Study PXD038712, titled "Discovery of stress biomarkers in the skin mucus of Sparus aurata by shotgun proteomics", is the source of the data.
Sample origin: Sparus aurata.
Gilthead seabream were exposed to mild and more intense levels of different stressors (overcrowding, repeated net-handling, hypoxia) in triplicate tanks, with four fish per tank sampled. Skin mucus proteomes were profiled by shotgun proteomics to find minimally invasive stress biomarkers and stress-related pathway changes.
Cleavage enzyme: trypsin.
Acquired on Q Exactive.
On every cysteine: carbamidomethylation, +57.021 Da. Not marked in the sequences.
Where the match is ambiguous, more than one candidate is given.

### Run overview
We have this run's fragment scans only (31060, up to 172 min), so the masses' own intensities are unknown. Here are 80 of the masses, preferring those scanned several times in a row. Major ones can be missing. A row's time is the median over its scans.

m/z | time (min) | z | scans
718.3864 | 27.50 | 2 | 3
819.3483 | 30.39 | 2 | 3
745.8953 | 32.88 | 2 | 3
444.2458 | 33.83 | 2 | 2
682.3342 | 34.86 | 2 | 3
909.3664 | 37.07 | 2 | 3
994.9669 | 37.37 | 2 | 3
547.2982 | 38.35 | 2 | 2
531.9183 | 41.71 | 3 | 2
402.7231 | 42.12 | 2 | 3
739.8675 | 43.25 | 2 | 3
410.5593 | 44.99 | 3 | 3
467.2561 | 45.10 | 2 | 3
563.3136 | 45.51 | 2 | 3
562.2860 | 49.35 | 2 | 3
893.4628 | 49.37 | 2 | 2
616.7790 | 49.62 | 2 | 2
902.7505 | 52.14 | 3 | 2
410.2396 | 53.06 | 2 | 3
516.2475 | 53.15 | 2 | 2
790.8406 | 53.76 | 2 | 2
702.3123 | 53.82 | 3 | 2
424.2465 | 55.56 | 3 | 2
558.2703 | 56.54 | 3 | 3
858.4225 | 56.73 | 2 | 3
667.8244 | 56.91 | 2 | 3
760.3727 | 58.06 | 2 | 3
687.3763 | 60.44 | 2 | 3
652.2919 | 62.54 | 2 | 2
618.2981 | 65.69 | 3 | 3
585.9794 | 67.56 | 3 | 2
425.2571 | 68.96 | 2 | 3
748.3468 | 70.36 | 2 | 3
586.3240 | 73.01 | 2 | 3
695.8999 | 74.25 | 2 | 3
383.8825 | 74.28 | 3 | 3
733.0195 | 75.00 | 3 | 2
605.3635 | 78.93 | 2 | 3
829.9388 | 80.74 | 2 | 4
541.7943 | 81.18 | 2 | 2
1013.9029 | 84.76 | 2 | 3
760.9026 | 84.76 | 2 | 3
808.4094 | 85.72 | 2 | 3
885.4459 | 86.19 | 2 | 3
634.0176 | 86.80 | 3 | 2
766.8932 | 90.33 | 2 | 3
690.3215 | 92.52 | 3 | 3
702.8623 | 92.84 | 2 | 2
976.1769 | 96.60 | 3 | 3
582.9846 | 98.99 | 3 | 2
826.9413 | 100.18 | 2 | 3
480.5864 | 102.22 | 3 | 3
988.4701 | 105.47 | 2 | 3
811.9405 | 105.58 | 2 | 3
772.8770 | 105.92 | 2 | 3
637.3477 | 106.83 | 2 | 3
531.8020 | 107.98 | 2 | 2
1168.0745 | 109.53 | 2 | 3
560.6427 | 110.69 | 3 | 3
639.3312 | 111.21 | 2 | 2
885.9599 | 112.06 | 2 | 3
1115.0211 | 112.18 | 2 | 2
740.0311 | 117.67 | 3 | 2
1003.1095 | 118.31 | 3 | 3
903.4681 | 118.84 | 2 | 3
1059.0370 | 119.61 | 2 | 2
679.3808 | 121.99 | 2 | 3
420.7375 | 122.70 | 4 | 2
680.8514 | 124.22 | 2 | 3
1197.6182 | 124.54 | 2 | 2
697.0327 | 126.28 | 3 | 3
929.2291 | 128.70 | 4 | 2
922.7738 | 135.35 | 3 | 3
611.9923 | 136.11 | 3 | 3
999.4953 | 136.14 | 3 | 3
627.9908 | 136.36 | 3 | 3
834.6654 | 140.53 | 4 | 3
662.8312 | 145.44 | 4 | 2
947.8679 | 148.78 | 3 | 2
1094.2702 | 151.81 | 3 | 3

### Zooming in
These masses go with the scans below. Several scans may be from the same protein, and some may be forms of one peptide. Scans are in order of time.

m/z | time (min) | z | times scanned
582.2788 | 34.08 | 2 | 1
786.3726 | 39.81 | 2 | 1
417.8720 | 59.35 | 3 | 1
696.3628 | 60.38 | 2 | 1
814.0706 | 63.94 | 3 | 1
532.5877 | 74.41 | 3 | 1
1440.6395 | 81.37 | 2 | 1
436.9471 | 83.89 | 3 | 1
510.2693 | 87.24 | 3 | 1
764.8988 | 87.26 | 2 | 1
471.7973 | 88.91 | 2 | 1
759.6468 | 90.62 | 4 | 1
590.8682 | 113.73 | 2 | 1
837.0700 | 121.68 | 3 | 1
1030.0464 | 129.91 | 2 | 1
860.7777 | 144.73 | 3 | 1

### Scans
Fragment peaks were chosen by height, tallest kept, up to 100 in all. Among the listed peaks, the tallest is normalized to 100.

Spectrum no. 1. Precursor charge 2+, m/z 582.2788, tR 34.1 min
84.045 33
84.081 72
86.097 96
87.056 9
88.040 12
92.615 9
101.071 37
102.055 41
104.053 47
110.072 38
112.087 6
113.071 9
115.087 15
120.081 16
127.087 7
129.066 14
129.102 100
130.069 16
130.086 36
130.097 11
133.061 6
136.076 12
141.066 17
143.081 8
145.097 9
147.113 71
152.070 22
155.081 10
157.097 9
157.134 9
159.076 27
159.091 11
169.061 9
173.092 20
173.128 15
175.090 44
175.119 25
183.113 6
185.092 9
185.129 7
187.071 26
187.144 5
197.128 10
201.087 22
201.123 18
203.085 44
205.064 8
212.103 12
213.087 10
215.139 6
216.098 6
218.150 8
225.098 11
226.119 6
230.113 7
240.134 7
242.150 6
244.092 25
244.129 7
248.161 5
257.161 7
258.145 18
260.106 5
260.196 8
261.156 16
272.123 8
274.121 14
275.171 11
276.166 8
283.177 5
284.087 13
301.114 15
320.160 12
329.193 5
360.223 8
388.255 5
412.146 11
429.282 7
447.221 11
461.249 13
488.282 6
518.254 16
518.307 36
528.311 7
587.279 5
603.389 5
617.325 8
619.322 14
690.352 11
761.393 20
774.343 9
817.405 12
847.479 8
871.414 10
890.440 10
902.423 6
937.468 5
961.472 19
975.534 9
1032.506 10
Proposed peptides:
1. MAAEATQWQK, probability 99%
Annotated peaks: 84.045 [imm(E-H2O)], 84.081 [imm(K-NH3)], 101.071 [imm(Q)], 102.055 [imm(E)], 104.053 [imm(M)], 129.102 [y1-H2O], 130.086 [y1-NH3], 147.113 [y1], 159.091 [imm(W)], 175.090 [a2], 203.085 [b2], 257.161 [y2-H2O], 258.145 [y2-NH3], 272.123 [int(AAE)], 274.121 [b3], 275.171 [y2], 461.249 [y3], 690.352 [y5], 761.393 [y6], 890.440 [y7], 961.472 [y8], 1032.506 [y9]

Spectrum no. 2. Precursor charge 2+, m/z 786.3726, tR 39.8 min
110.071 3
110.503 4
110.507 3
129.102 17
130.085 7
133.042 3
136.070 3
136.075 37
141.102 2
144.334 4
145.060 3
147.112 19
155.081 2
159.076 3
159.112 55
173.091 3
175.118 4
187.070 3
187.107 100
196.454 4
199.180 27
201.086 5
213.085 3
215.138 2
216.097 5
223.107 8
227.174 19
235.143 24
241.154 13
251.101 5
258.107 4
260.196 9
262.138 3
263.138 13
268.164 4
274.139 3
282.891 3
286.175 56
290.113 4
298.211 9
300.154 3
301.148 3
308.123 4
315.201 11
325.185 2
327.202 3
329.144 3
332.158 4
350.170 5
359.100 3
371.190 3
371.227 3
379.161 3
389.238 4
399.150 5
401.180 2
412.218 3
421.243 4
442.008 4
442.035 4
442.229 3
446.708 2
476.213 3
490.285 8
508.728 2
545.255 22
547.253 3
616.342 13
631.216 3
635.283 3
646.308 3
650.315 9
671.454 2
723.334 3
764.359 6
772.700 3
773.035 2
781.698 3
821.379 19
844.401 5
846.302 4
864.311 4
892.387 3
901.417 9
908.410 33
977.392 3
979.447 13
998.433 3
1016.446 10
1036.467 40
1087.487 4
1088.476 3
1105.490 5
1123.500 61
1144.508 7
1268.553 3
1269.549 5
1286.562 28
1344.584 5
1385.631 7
Proposed peptides:
1. SVVYSGASGNCTEIK, probability 99%
Annotated peaks: 129.102 [y1-H2O], 130.085 [y1-NH3], 133.042 [imm(C(cam))], 136.075 [imm(Y)], 145.060 [int(SG)], 147.112 [y1], 159.076 [int(AS)], 159.112 [a2], 187.107 [b2], 216.097 [int(SGA)], 223.107 [int(YS-CO)], 235.143 [int(VY-CO)], 251.101 [int(YS)], 260.196 [y2], 263.138 [int(VY)], 268.164 [b3-H2O], 286.175 [b3], 290.113 [int(YSG-H2O)], 308.123 [int(YSG)], 332.158 [int(VYS-H2O)], 350.170 [int(VYS)], 371.227 [y3-H2O], 379.161 [int(YSGA)], 389.238 [y3], 490.285 [y4], 650.315 [y5], 764.359 [y6], 821.379 [y7], 908.410 [y8], 979.447 [y9], 1036.467 [y10], 1105.490 [y11-H2O], 1123.500 [y11], 1268.553 [y12-H2O], 1286.562 [y12], 1385.631 [y13]

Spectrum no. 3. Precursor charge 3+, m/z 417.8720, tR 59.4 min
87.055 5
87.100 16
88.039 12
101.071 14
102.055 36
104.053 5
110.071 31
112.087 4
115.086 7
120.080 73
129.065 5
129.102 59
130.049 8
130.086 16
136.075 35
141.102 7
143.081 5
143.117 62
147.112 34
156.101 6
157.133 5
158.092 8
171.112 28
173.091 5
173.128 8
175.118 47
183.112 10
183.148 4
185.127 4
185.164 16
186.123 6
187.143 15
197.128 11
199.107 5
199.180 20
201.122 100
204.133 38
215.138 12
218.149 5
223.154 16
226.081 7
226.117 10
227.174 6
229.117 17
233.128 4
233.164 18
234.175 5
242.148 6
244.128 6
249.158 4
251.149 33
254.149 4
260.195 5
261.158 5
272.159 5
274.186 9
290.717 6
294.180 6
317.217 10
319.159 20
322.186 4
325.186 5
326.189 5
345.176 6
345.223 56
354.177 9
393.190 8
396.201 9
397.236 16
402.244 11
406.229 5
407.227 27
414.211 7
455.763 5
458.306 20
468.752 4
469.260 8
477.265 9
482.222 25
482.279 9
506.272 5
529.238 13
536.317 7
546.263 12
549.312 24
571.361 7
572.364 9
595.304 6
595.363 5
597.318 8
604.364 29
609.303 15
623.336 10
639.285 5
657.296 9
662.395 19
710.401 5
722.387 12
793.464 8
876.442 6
Proposed peptides:
1. HLYDQLYDGK, probability 99%
Annotated peaks: 88.039 [imm(D)], 101.071 [imm(Q)], 110.071 [imm(H)], 129.102 [y1-H2O], 130.086 [y1-NH3], 136.075 [imm(Y)], 147.112 [y1], 186.123 [y2-H2O], 204.133 [y2], 223.154 [a2], 251.149 [b2], 319.159 [y3], 396.201 [b3-H2O], 414.211 [b3], 482.222 [y4], 529.238 [b4], 595.304 [y5], 639.285 [b5-H2O], 657.296 [b5]

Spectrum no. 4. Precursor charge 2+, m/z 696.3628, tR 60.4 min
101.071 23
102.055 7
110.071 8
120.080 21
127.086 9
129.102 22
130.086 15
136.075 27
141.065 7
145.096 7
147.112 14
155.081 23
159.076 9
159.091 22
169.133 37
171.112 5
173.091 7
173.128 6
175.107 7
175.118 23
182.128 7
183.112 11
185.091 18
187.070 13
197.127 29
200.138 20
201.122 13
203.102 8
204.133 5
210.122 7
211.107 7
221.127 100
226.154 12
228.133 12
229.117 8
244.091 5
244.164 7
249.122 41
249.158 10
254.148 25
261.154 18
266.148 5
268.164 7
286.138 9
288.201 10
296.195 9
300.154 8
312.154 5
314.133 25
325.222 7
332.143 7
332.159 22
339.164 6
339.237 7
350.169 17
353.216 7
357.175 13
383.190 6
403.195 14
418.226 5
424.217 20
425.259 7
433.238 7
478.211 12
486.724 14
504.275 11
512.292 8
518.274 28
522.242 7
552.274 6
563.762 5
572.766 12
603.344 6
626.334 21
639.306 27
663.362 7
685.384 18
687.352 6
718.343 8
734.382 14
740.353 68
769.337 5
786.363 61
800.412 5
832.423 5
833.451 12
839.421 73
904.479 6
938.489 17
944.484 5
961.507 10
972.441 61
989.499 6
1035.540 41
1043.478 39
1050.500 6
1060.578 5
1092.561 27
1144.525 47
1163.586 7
Proposed peptides:
1. ADLGPVVTSQYGGK, probability 99%
Annotated peaks: 101.071 [imm(Q)], 129.102 [y1-H2O], 130.086 [y1-NH3], 136.075 [imm(Y)], 147.112 [y1], 159.076 [a2], 187.070 [b2], 204.133 [y2], 254.148 [int(GPV)], 261.154 [y3], 268.164 [int(LGP)], 286.138 [int(DLG)], 296.195 [int(PVV)], 300.154 [b3], 339.164 [b4-H2O], 353.216 [int(GPVV)], 357.175 [b4], 383.190 [int(DLGP)], 424.217 [y4], 518.274 [y10^2], 552.274 [y5], 639.306 [y6], 687.352 [precursor-H2O^2], 740.353 [y7], 839.421 [y8], 938.489 [y9], 1035.540 [y10], 1092.561 [y11]
Apparently also in the isolation window: TFTAWCNSHLR, charge 2, m/z 696.83; its peaks: 175.118 [y1], 249.122 [b2], 288.201 [y2], 350.169 [b3], 425.259 [y3], 512.292 [y4], 626.334 [y5], 786.363 [y6], 972.441 [y7], 1043.478 [y8], 1144.525 [y9]

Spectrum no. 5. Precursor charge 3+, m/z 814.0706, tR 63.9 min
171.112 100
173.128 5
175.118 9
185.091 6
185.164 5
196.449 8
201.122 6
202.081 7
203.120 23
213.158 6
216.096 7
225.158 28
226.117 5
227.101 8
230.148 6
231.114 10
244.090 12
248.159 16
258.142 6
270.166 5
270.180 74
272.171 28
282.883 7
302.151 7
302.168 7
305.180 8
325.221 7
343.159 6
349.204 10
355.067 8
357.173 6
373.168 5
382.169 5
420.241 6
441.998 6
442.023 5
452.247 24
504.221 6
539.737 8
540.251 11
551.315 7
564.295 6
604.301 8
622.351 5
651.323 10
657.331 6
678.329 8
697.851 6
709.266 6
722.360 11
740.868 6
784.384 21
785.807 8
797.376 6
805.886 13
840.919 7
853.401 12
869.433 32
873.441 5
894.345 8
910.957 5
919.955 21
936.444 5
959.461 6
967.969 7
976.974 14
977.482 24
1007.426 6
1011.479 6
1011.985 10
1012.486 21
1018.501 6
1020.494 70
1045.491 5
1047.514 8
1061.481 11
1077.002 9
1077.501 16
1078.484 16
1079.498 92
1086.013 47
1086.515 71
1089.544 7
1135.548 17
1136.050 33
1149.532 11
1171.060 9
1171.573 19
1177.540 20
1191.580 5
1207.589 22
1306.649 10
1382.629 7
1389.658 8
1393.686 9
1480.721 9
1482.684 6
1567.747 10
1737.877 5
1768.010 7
Proposed peptides:
1. VAVMSNTGLSSSVKPEMASGSATTK, probability 99%
Annotated peaks: 171.112 [b2], 173.128 [int(LS-CO)], 201.122 [int(LS)], 202.081 [int(SN)], 203.120 [int(VM-CO)], 216.096 [int(NT)], 227.101 [int(PE)], 230.148 [y2-H2O], 231.114 [int(VM)], 248.159 [y2], 258.142 [int(GLS)], 270.180 [b3], 302.151 [int(AVM)], 325.221 [int(VKP)], 349.204 [y3], 420.241 [y4], 540.251 [y11^2], 564.295 [y6], 604.301 [y12^2], 651.323 [y7], 722.360 [y8], 740.868 [y15^2], 784.384 [y16^2], 840.919 [y17^2], 853.401 [y9], 869.433 [y18^2], 873.441 [b9], 910.957 [y19-H2O^2], 919.955 [y19^2], 967.969 [y20-H2O^2], 976.974 [y20^2], 977.482 [y20^2 iso1], 1011.479 [y21-H2O^2], 1011.985 [y21-NH3^2], 1012.486 [y21-NH3^2 iso1], 1020.494 [y21^2], 1047.514 [b11], 1061.481 [y11-H2O], 1077.002 [y22-H2O^2], 1077.501 [y22-NH3^2], 1079.498 [y11], 1086.013 [y22^2], 1086.515 [y22^2 iso1], 1135.548 [y23^2], 1136.050 [y23^2 iso1], 1171.060 [y24^2], 1207.589 [y12], 1306.649 [y13], 1393.686 [y14], 1480.721 [y15], 1567.747 [y16], 1737.877 [y18]

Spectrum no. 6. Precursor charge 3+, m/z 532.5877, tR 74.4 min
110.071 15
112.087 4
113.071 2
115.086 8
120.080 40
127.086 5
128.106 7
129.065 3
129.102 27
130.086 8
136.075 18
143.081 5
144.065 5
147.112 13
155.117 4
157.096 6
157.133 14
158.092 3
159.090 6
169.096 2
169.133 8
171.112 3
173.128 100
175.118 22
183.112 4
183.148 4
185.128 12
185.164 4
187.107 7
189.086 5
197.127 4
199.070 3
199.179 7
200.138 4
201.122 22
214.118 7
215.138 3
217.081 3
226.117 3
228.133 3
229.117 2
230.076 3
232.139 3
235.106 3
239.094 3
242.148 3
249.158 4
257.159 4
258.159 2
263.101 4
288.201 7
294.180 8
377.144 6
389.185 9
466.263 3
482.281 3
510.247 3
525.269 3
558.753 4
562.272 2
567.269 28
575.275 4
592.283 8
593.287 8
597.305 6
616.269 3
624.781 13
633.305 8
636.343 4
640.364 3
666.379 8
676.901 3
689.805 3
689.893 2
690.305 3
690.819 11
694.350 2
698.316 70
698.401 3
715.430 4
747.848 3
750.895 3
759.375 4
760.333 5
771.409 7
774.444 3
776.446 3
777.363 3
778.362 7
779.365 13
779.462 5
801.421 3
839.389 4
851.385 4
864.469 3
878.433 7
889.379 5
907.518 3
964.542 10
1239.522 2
Proposed peptides:
1. TVFDNLEGEEMRR, probability 99%
Annotated peaks: 112.087 [imm(R-NH3)], 120.080 [imm(F)], 158.092 [y1-NH3], 173.128 [a2], 175.118 [y1], 183.112 [b2-H2O], 200.138 [int(NL-CO)], 201.122 [b2], 228.133 [int(NL)], 230.076 [int(DN)], 235.106 [int(FD-CO)], 263.101 [int(FD)], 377.144 [int(FDN)], 389.185 [y6^2], 510.247 [y8^2], 558.753 [y9-NH3^2], 567.269 [y9^2], 616.269 [y10-NH3^2], 624.781 [y10^2], 689.805 [y11-NH3^2], 690.305 [y11-NH3^2 iso1], 698.316 [y11^2], 747.848 [y12^2], 760.333 [y6-NH3], 777.363 [y6], 889.379 [y7-NH3]

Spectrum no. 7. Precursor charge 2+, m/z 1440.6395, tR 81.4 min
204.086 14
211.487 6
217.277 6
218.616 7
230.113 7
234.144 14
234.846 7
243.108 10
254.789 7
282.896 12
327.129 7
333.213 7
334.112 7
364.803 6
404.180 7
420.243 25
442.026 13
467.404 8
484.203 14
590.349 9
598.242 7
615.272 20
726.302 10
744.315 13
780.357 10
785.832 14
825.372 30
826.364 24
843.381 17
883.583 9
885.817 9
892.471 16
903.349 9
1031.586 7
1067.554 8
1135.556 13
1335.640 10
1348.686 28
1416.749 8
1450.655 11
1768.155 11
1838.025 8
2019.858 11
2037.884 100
Proposed peptides:
1. EVGDTQNVPEETMDAENESSQAVSVSK, probability 90%
Annotated peaks: 230.113 [int(TQ)], 234.144 [y2], 243.108 [int(QN)], 333.213 [y3], 420.243 [y4], 484.203 [b5-H2O], 590.349 [y6], 726.302 [b7-H2O], 744.315 [b7], 825.372 [b8-H2O], 843.381 [b8], 892.471 [y9], 1135.556 [y11], 1335.640 [y13], 1450.655 [y14], 2019.858 [y19-H2O], 2037.884 [y19]

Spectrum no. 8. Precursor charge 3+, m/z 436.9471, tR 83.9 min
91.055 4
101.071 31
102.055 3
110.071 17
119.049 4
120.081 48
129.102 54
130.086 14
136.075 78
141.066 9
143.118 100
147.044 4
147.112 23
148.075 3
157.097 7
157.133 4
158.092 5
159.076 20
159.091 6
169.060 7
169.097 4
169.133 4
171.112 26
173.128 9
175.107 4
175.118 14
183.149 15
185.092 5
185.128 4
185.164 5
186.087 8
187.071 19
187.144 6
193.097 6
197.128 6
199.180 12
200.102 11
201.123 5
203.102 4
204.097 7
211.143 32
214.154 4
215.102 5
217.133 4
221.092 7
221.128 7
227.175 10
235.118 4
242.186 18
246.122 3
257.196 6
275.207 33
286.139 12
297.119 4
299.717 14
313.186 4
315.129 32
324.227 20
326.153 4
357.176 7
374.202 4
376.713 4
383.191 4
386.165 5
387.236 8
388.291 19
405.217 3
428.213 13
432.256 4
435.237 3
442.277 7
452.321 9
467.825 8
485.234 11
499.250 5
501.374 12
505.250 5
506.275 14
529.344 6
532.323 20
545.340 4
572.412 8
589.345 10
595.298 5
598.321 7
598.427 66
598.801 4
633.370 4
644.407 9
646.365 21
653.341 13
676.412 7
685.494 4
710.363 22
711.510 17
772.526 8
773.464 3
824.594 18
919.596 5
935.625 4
Proposed peptides:
1. AVDAQLLPLIKK, probability 99%
Annotated peaks: 101.071 [imm(Q)], 129.102 [y1-H2O], 130.086 [y1-NH3], 143.118 [a2], 147.112 [y1], 171.112 [b2], 257.196 [y2-H2O], 275.207 [y2], 286.139 [b3], 299.717 [y5^2], 313.186 [int(AQL)], 315.129 [int(DAQ)], 324.227 [int(LLP)], 357.176 [b4], 388.291 [y3], 428.213 [int(DAQL)], 452.321 [int(PLIK)], 485.234 [b5], 501.374 [y4], 598.321 [b6], 598.427 [y5], 711.510 [y6], 824.594 [y7], 935.625 [y8-NH3]

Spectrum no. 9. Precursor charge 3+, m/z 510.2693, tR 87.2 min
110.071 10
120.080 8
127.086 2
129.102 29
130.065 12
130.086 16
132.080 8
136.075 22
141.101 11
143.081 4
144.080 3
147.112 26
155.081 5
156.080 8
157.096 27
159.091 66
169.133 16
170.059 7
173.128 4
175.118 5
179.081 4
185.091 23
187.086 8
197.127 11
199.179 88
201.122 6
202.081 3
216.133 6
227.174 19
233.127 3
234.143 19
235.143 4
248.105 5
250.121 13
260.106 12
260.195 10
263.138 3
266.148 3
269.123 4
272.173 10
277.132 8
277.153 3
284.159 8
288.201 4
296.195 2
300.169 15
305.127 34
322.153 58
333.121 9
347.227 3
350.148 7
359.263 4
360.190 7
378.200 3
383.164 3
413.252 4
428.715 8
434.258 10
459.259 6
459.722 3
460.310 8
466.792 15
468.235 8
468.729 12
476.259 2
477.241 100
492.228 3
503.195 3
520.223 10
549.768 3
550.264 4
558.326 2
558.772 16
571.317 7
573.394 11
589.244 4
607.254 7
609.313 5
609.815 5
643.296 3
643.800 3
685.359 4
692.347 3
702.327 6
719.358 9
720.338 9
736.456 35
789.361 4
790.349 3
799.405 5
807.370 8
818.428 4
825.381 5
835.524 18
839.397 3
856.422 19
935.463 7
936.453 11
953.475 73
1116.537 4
Proposed peptides:
1. LLWYPGNNHSLSK, probability 99%
Annotated peaks: 110.071 [imm(H)], 127.086 [int(PG-CO)], 129.102 [y1-H2O], 130.086 [y1-NH3], 136.075 [imm(Y)], 147.112 [y1], 155.081 [int(PG)], 159.091 [imm(W)], 173.128 [int(SL-CO)], 199.179 [a2], 201.122 [int(SL)], 216.133 [y2-H2O], 227.174 [b2], 234.143 [y2], 269.123 [int(PGN)], 272.173 [int(LW-CO)], 277.153 [y5-H2O^2], 300.169 [int(LW)], 322.153 [int(WY-CO)], 347.227 [y3], 350.148 [int(WY)], 383.164 [int(PGNN)], 413.252 [b3], 428.715 [y8^2], 434.258 [y4], 468.235 [y9-H2O^2], 468.729 [y9-NH3^2], 477.241 [y9^2], 520.223 [int(PGNNH)], 549.768 [y10-H2O^2], 550.264 [y10-NH3^2], 558.772 [y10^2], 571.317 [y5], 607.254 [int(PGNNHS)], 643.296 [y11-NH3^2], 643.800 [y11-NH3^2 iso1], 685.359 [y6], 799.405 [y7], 839.397 [y8-NH3], 856.422 [y8], 935.463 [y9-H2O], 936.453 [y9-NH3], 953.475 [y9], 1116.537 [y10]

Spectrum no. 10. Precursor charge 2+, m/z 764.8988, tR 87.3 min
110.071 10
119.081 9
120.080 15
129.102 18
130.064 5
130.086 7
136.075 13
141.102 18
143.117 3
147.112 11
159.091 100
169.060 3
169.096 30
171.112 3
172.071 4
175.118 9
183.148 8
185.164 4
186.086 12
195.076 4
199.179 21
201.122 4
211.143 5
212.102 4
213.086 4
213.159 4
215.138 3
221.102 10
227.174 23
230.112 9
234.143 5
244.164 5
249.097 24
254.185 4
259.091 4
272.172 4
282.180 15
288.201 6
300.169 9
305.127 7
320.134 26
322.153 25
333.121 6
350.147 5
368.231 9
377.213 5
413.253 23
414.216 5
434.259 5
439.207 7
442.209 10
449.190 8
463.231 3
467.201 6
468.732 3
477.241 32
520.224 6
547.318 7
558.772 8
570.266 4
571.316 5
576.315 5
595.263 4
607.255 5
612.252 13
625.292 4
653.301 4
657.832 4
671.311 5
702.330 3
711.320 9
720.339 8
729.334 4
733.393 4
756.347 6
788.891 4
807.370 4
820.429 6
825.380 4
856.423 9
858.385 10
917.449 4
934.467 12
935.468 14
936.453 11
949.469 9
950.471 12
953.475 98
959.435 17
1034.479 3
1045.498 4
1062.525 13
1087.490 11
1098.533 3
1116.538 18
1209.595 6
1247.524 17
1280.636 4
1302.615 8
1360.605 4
The same neutral mass as scan 9, in a different charge state and at about the same time. Recurring here: that scan's y2, y4, y5, y8, y9, y9^2, y10 and y10^2.
Proposed peptides:
1. LLWYPGNNHSLSK, probability 99%
Annotated peaks: 110.071 [imm(H)], 129.102 [y1-H2O], 130.086 [y1-NH3], 136.075 [imm(Y)], 147.112 [y1], 159.091 [imm(W)], 172.071 [int(GN)], 199.179 [a2], 201.122 [int(SL)], 227.174 [b2], 234.143 [y2], 272.172 [int(LW-CO)], 300.169 [int(LW)], 322.153 [int(WY-CO)], 350.147 [int(WY)], 413.253 [b3], 434.259 [y4], 463.231 [int(LWY)], 468.732 [y9-NH3^2], 477.241 [y9^2], 520.224 [int(PGNNH)], 558.772 [y10^2], 571.316 [y5], 576.315 [b4], 607.255 [int(PGNNHS)], 856.423 [y8], 935.468 [y9-H2O], 936.453 [y9-NH3], 953.475 [y9], 1098.533 [y10-H2O], 1116.538 [y10], 1302.615 [y11]

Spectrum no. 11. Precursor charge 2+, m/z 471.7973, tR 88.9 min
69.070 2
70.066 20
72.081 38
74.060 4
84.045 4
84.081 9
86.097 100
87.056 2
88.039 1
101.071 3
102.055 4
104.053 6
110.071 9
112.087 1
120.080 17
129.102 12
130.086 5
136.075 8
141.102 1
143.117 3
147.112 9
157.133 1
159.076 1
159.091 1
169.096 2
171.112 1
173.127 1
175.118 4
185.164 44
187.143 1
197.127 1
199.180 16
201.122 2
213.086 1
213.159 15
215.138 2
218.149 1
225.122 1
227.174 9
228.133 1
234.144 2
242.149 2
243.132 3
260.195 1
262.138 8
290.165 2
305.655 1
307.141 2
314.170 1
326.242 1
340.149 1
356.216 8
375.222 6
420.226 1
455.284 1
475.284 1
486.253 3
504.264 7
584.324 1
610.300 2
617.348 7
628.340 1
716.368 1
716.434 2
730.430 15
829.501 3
Proposed peptides:
1. LVLIELDK, probability 50%
2. LVLIEIDK, probability 50%
The sequence fits with Ile and with Leu.
Annotated peaks for the leading candidate: 72.081 [imm(V)], 84.045 [imm(E-H2O)], 84.081 [imm(K-NH3)], 86.097 [imm(L/I)], 88.039 [imm(D)], 102.055 [imm(E)], 129.102 [y1-H2O], 130.086 [y1-NH3], 147.112 [y1], 185.164 [a2], 199.180 [int(LI-CO)], 213.159 [b2], 215.138 [int(IE-CO)], 225.122 [int(IE-H2O)], 227.174 [int(LI)], 243.132 [int(IE)], 262.138 [y2], 326.242 [b3], 356.216 [int(LIE)], 375.222 [y3], 455.284 [int(VLIE)], 486.253 [y4-H2O], 504.264 [y4], 617.348 [y5], 730.430 [y6], 829.501 [y7]

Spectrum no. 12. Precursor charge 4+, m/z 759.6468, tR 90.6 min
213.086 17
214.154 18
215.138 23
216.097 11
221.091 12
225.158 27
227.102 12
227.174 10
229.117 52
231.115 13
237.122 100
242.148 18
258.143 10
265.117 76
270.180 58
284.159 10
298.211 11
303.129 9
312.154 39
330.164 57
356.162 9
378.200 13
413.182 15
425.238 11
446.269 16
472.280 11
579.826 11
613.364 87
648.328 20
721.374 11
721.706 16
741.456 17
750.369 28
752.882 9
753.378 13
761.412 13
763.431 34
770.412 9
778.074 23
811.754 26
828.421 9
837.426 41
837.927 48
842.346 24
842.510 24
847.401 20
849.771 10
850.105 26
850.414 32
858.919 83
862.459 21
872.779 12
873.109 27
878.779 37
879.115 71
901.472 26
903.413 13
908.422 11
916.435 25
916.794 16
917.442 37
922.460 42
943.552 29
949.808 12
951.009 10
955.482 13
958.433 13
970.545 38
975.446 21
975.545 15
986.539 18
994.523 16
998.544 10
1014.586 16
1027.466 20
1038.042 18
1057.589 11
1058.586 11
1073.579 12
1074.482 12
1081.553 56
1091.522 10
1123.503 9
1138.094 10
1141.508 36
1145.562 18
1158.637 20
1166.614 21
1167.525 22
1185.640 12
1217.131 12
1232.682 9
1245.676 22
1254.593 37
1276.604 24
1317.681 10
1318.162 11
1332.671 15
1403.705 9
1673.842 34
Proposed peptides:
1. VAVMSNTGLSSSVKPEMASGSATTKPLLDR isolated at M+1, probability 95%
Annotated peaks: 216.097 [int(ASG)], 258.143 [int(GLS)], 270.180 [b3], 303.129 [int(SNT)], 472.280 [y8^2], 579.826 [y11^2], 613.364 [y5], 721.374 [y21^3], 721.706 [y21^3 iso1], 741.456 [y6], 778.074 [y23^3], 811.754 [y24^3], 828.421 [y16-H2O^2], 837.426 [y16^2], 837.927 [y16^2 iso1], 842.510 [y7], 849.771 [y25^3], 850.105 [y25^3 iso1], 878.779 [y26^3], 879.115 [y26^3 iso1], 901.472 [y17^2], 922.460 [y27^3], 943.552 [y8], 951.009 [y18^2], 955.482 [y28^3], 994.523 [y19^2], 1014.586 [y9], 1038.042 [y20^2], 1081.553 [y21^2], 1138.094 [y22^2], 1158.637 [y11], 1166.614 [y23^2], 1217.131 [y24^2], 1245.676 [y12], 1673.842 [y16]

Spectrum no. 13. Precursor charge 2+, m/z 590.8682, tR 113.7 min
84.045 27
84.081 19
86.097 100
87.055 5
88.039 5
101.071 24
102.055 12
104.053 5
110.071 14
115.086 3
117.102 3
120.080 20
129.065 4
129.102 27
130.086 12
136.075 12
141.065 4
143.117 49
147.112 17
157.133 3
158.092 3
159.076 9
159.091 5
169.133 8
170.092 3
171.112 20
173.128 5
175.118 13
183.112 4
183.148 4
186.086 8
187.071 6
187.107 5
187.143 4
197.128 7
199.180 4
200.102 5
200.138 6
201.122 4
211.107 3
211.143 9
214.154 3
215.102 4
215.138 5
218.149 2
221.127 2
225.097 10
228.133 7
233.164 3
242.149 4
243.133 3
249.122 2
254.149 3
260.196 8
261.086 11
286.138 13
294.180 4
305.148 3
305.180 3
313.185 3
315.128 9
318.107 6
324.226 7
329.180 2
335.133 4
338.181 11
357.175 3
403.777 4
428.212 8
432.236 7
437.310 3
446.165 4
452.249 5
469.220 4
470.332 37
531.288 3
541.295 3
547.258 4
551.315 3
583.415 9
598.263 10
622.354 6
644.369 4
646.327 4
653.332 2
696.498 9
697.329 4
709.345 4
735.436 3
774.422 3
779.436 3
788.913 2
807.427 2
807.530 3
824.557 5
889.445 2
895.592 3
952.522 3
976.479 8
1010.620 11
Relative to scan 8, this peptide measures about 128.10 Da lighter. The peaks in common include scan 8's b2, b3, b4 and y1. Shifted by that mass: scan 8's y3 to 260.196 (y2 here), y5 to 470.332 (y4 here), y6 to 583.415 (y5 here), y7 to 696.498 (y6 here).
Proposed peptides:
1. AVDAQLLPLIK, probability 99%
Annotated peaks: 84.045 [imm(Q-NH3)], 84.081 [imm(K-NH3)], 86.097 [imm(L/I)], 88.039 [imm(D)], 101.071 [imm(Q)], 129.102 [y1-H2O], 130.086 [y1-NH3], 143.117 [a2], 147.112 [y1], 171.112 [b2], 260.196 [y2], 286.138 [b3], 313.185 [int(AQL)], 315.128 [int(DAQ)], 324.226 [int(LLP)], 329.180 [a4], 357.175 [b4], 428.212 [int(DAQL)], 437.310 [int(LLPL)], 470.332 [y4], 583.415 [y5], 696.498 [y6], 807.530 [y7-NH3], 824.557 [y7], 895.592 [y8], 1010.620 [y9]
Apparently also in the isolation window: SHLMEVQLNGGTISDKVDWAR, charge 4, m/z 589.80; its peaks: 175.118 [y1], 225.097 [b2], 338.181 [b3], 432.236 [y3], 469.220 [b4], 547.258 [y4], 598.263 [b5], 646.327 [y5], 697.329 [b6], 774.422 [y6], 889.445 [y7], 976.479 [y8]

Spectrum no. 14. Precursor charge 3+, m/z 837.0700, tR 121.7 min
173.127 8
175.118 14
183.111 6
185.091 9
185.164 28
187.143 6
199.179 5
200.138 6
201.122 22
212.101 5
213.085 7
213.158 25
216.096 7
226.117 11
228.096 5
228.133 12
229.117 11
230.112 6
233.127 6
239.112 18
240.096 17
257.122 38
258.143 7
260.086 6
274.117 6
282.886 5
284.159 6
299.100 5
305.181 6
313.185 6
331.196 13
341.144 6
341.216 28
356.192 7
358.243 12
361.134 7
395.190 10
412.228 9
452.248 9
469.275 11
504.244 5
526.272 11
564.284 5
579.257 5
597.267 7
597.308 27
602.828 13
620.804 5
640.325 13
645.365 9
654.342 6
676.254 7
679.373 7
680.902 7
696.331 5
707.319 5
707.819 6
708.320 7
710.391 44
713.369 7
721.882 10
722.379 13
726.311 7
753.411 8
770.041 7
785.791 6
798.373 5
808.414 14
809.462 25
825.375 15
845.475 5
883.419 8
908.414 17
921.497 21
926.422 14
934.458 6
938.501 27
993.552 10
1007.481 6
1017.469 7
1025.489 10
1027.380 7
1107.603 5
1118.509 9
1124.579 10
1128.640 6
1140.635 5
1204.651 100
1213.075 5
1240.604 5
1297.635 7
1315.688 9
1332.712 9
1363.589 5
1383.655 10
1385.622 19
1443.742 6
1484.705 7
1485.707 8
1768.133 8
Proposed peptides: unassigned

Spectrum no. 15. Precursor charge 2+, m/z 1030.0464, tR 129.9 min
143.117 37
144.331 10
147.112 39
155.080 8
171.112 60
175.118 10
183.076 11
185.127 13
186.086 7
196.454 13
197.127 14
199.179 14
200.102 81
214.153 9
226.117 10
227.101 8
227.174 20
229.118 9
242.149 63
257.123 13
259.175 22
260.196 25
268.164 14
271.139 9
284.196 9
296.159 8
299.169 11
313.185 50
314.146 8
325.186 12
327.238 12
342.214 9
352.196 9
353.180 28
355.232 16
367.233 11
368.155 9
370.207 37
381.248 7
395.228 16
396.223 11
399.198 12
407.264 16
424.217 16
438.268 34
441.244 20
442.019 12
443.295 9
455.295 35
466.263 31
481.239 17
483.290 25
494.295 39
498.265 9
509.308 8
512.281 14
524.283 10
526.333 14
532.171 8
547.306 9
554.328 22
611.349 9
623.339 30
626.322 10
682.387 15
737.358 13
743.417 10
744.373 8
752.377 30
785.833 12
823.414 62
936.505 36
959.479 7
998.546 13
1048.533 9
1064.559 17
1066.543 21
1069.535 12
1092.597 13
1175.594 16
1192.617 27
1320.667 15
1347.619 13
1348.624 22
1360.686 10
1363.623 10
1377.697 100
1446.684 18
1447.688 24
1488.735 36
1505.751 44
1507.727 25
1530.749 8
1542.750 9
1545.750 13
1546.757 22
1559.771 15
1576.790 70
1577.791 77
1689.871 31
Proposed peptides:
1. GLAQLAQGQQQLAEESFLK, probability 99%
Annotated peaks: 143.117 [a2], 147.112 [y1], 171.112 [b2], 185.127 [int(LA)], 186.086 [int(QG)], 200.102 [int(AQ)], 214.153 [a3], 242.149 [b3], 260.196 [y2], 313.185 [int(LAQ)], 314.146 [int(QGQ)], 342.214 [a4], 352.196 [b4-H2O], 353.180 [b4-NH3], 370.207 [b4], 407.264 [y3], 441.244 [int(QLAQ)], 455.295 [a5], 466.263 [b5-NH3], 483.290 [b5], 494.295 [y4], 498.265 [int(QQQL)], 526.333 [a6], 554.328 [b6], 623.339 [y5], 682.387 [b7], 744.373 [y13-H2O^2], 752.377 [y6], 823.414 [y7], 936.505 [y8], 1064.559 [y9], 1175.594 [y10-NH3], 1192.617 [y10], 1320.667 [y11], 1377.697 [y12], 1488.735 [y13-NH3], 1505.751 [y13], 1559.771 [y14-NH3], 1576.790 [y14], 1577.791 [y14 iso1], 1689.871 [y15]
Apparently also in the isolation window: GAQAAIVVYDITNTDTFTR, charge 2, m/z 1028.52; its peaks: 175.118 [y1], 257.123 [b3], 399.198 [b5], 512.281 [b6], 524.283 [y4], 611.349 [b7]

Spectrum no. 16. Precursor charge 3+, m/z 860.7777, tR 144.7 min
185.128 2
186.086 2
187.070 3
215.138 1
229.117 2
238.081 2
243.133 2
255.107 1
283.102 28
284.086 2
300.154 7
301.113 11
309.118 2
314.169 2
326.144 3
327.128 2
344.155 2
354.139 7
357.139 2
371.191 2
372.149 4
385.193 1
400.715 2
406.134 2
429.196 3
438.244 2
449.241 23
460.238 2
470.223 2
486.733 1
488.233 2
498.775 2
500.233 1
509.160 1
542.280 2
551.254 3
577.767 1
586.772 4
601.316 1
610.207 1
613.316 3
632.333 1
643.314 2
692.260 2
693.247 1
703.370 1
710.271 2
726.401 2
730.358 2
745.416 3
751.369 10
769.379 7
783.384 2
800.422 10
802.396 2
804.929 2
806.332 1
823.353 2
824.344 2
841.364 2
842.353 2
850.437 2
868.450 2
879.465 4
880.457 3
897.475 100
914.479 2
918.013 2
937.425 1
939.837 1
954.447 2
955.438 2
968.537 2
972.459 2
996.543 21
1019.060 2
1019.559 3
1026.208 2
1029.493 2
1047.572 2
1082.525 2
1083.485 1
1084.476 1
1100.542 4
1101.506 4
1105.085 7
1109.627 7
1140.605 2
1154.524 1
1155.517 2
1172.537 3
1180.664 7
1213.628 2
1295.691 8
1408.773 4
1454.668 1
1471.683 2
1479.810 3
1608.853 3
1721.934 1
Proposed peptides:
1. EGNANGTTLLEALDAIVPPSRPTDK isolated at M+1, probability 90%
Annotated peaks: 185.128 [int(AL)], 186.086 [int(NA)], 187.070 [b2], 215.138 [int(TL)], 229.117 [int(LD)], 243.133 [int(LE)], 283.102 [b3-H2O], 284.086 [b3-NH3], 300.154 [int(ALD)], 301.113 [b3], 314.169 [int(LEA)], 344.155 [a4], 354.139 [b4-H2O], 371.191 [int(ALDA)], 372.149 [b4], 400.715 [y7^2], 429.196 [int(EALD)], 438.244 [int(PPSR)], 449.241 [y8^2], 460.238 [y4], 498.775 [y9^2], 703.370 [y6], 800.422 [y7], 804.929 [y15^2], 841.364 [b9-NH3], 879.465 [y8-H2O], 897.475 [y8], 918.013 [y17^2], 954.447 [b10-NH3], 968.537 [y18^2], 996.543 [y9], 1019.060 [y19^2], 1019.559 [y19^2 iso1], 1047.572 [y20^2], 1083.485 [b11-NH3], 1109.627 [y10], 1154.524 [b12-NH3], 1155.517 [b12-NH3 iso1], 1180.664 [y11], 1295.691 [y12], 1408.773 [y13], 1479.810 [y14], 1608.853 [y15], 1721.934 [y16]

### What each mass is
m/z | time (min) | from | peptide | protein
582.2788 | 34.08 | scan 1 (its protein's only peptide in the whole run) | MAAEATQWQK | srpk1b (rests on one peptide)
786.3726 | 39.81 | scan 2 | SVVYSGASGNCTEIK | apeh
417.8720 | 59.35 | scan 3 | HLYDQLYDGK | Bryoporin-like (A0A671XS76)
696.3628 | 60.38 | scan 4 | ADLGPVVTSQYGGK | apeh
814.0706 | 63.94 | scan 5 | VAVMSNTGLSSSVKPEMASGSATTK | uevld
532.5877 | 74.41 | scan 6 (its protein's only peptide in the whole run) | TVFDNLEGEEMRR | CMTR1 (rests on one peptide)
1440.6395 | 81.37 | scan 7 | EVGDTQNVPEETMDAENESSQAVSVSK | safb
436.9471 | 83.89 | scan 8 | AVDAQLLPLIKK | RPL6
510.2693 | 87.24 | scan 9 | LLWYPGNNHSLSK | apeh
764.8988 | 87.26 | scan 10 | LLWYPGNNHSLSK | apeh
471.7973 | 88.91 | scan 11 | LVLIELDK (I or L uncertain) | Arachidonate 12-lipoxygenase, 12R-type-like (A0A671WZH0)
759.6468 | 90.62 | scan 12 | VAVMSNTGLSSSVKPEMASGSATTKPLLDR isolated at M+1 | uevld
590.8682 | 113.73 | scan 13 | AVDAQLLPLIK | RPL6
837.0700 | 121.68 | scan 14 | unknown | -
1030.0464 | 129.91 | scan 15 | GLAQLAQGQQQLAEESFLK | SKIC3
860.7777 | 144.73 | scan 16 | EGNANGTTLLEALDAIVPPSRPTDK isolated at M+1 | Elongation factor 1-alpha (A0A671YVJ2)

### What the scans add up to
- Scans 2, 4, 9 and 10: 3 peptides of Acylamino-acid-releasing enzyme (apeh, A0A671UZN5). These scans cover residues 50-63, 96-110 and 719-731 of its 752 residues.
- Scans 5 and 12: 2 peptides of Ubiquitin-conjugating enzyme E2 variant 3-like (uevld, A0A671XVE8). These scans cover residues 346-375 of its 470 residues.
- Scans 8 and 13: 2 peptides of Large ribosomal subunit protein eL6 (RPL6, A0A671YLF6). These scans cover residues 258-269 of its 294 residues.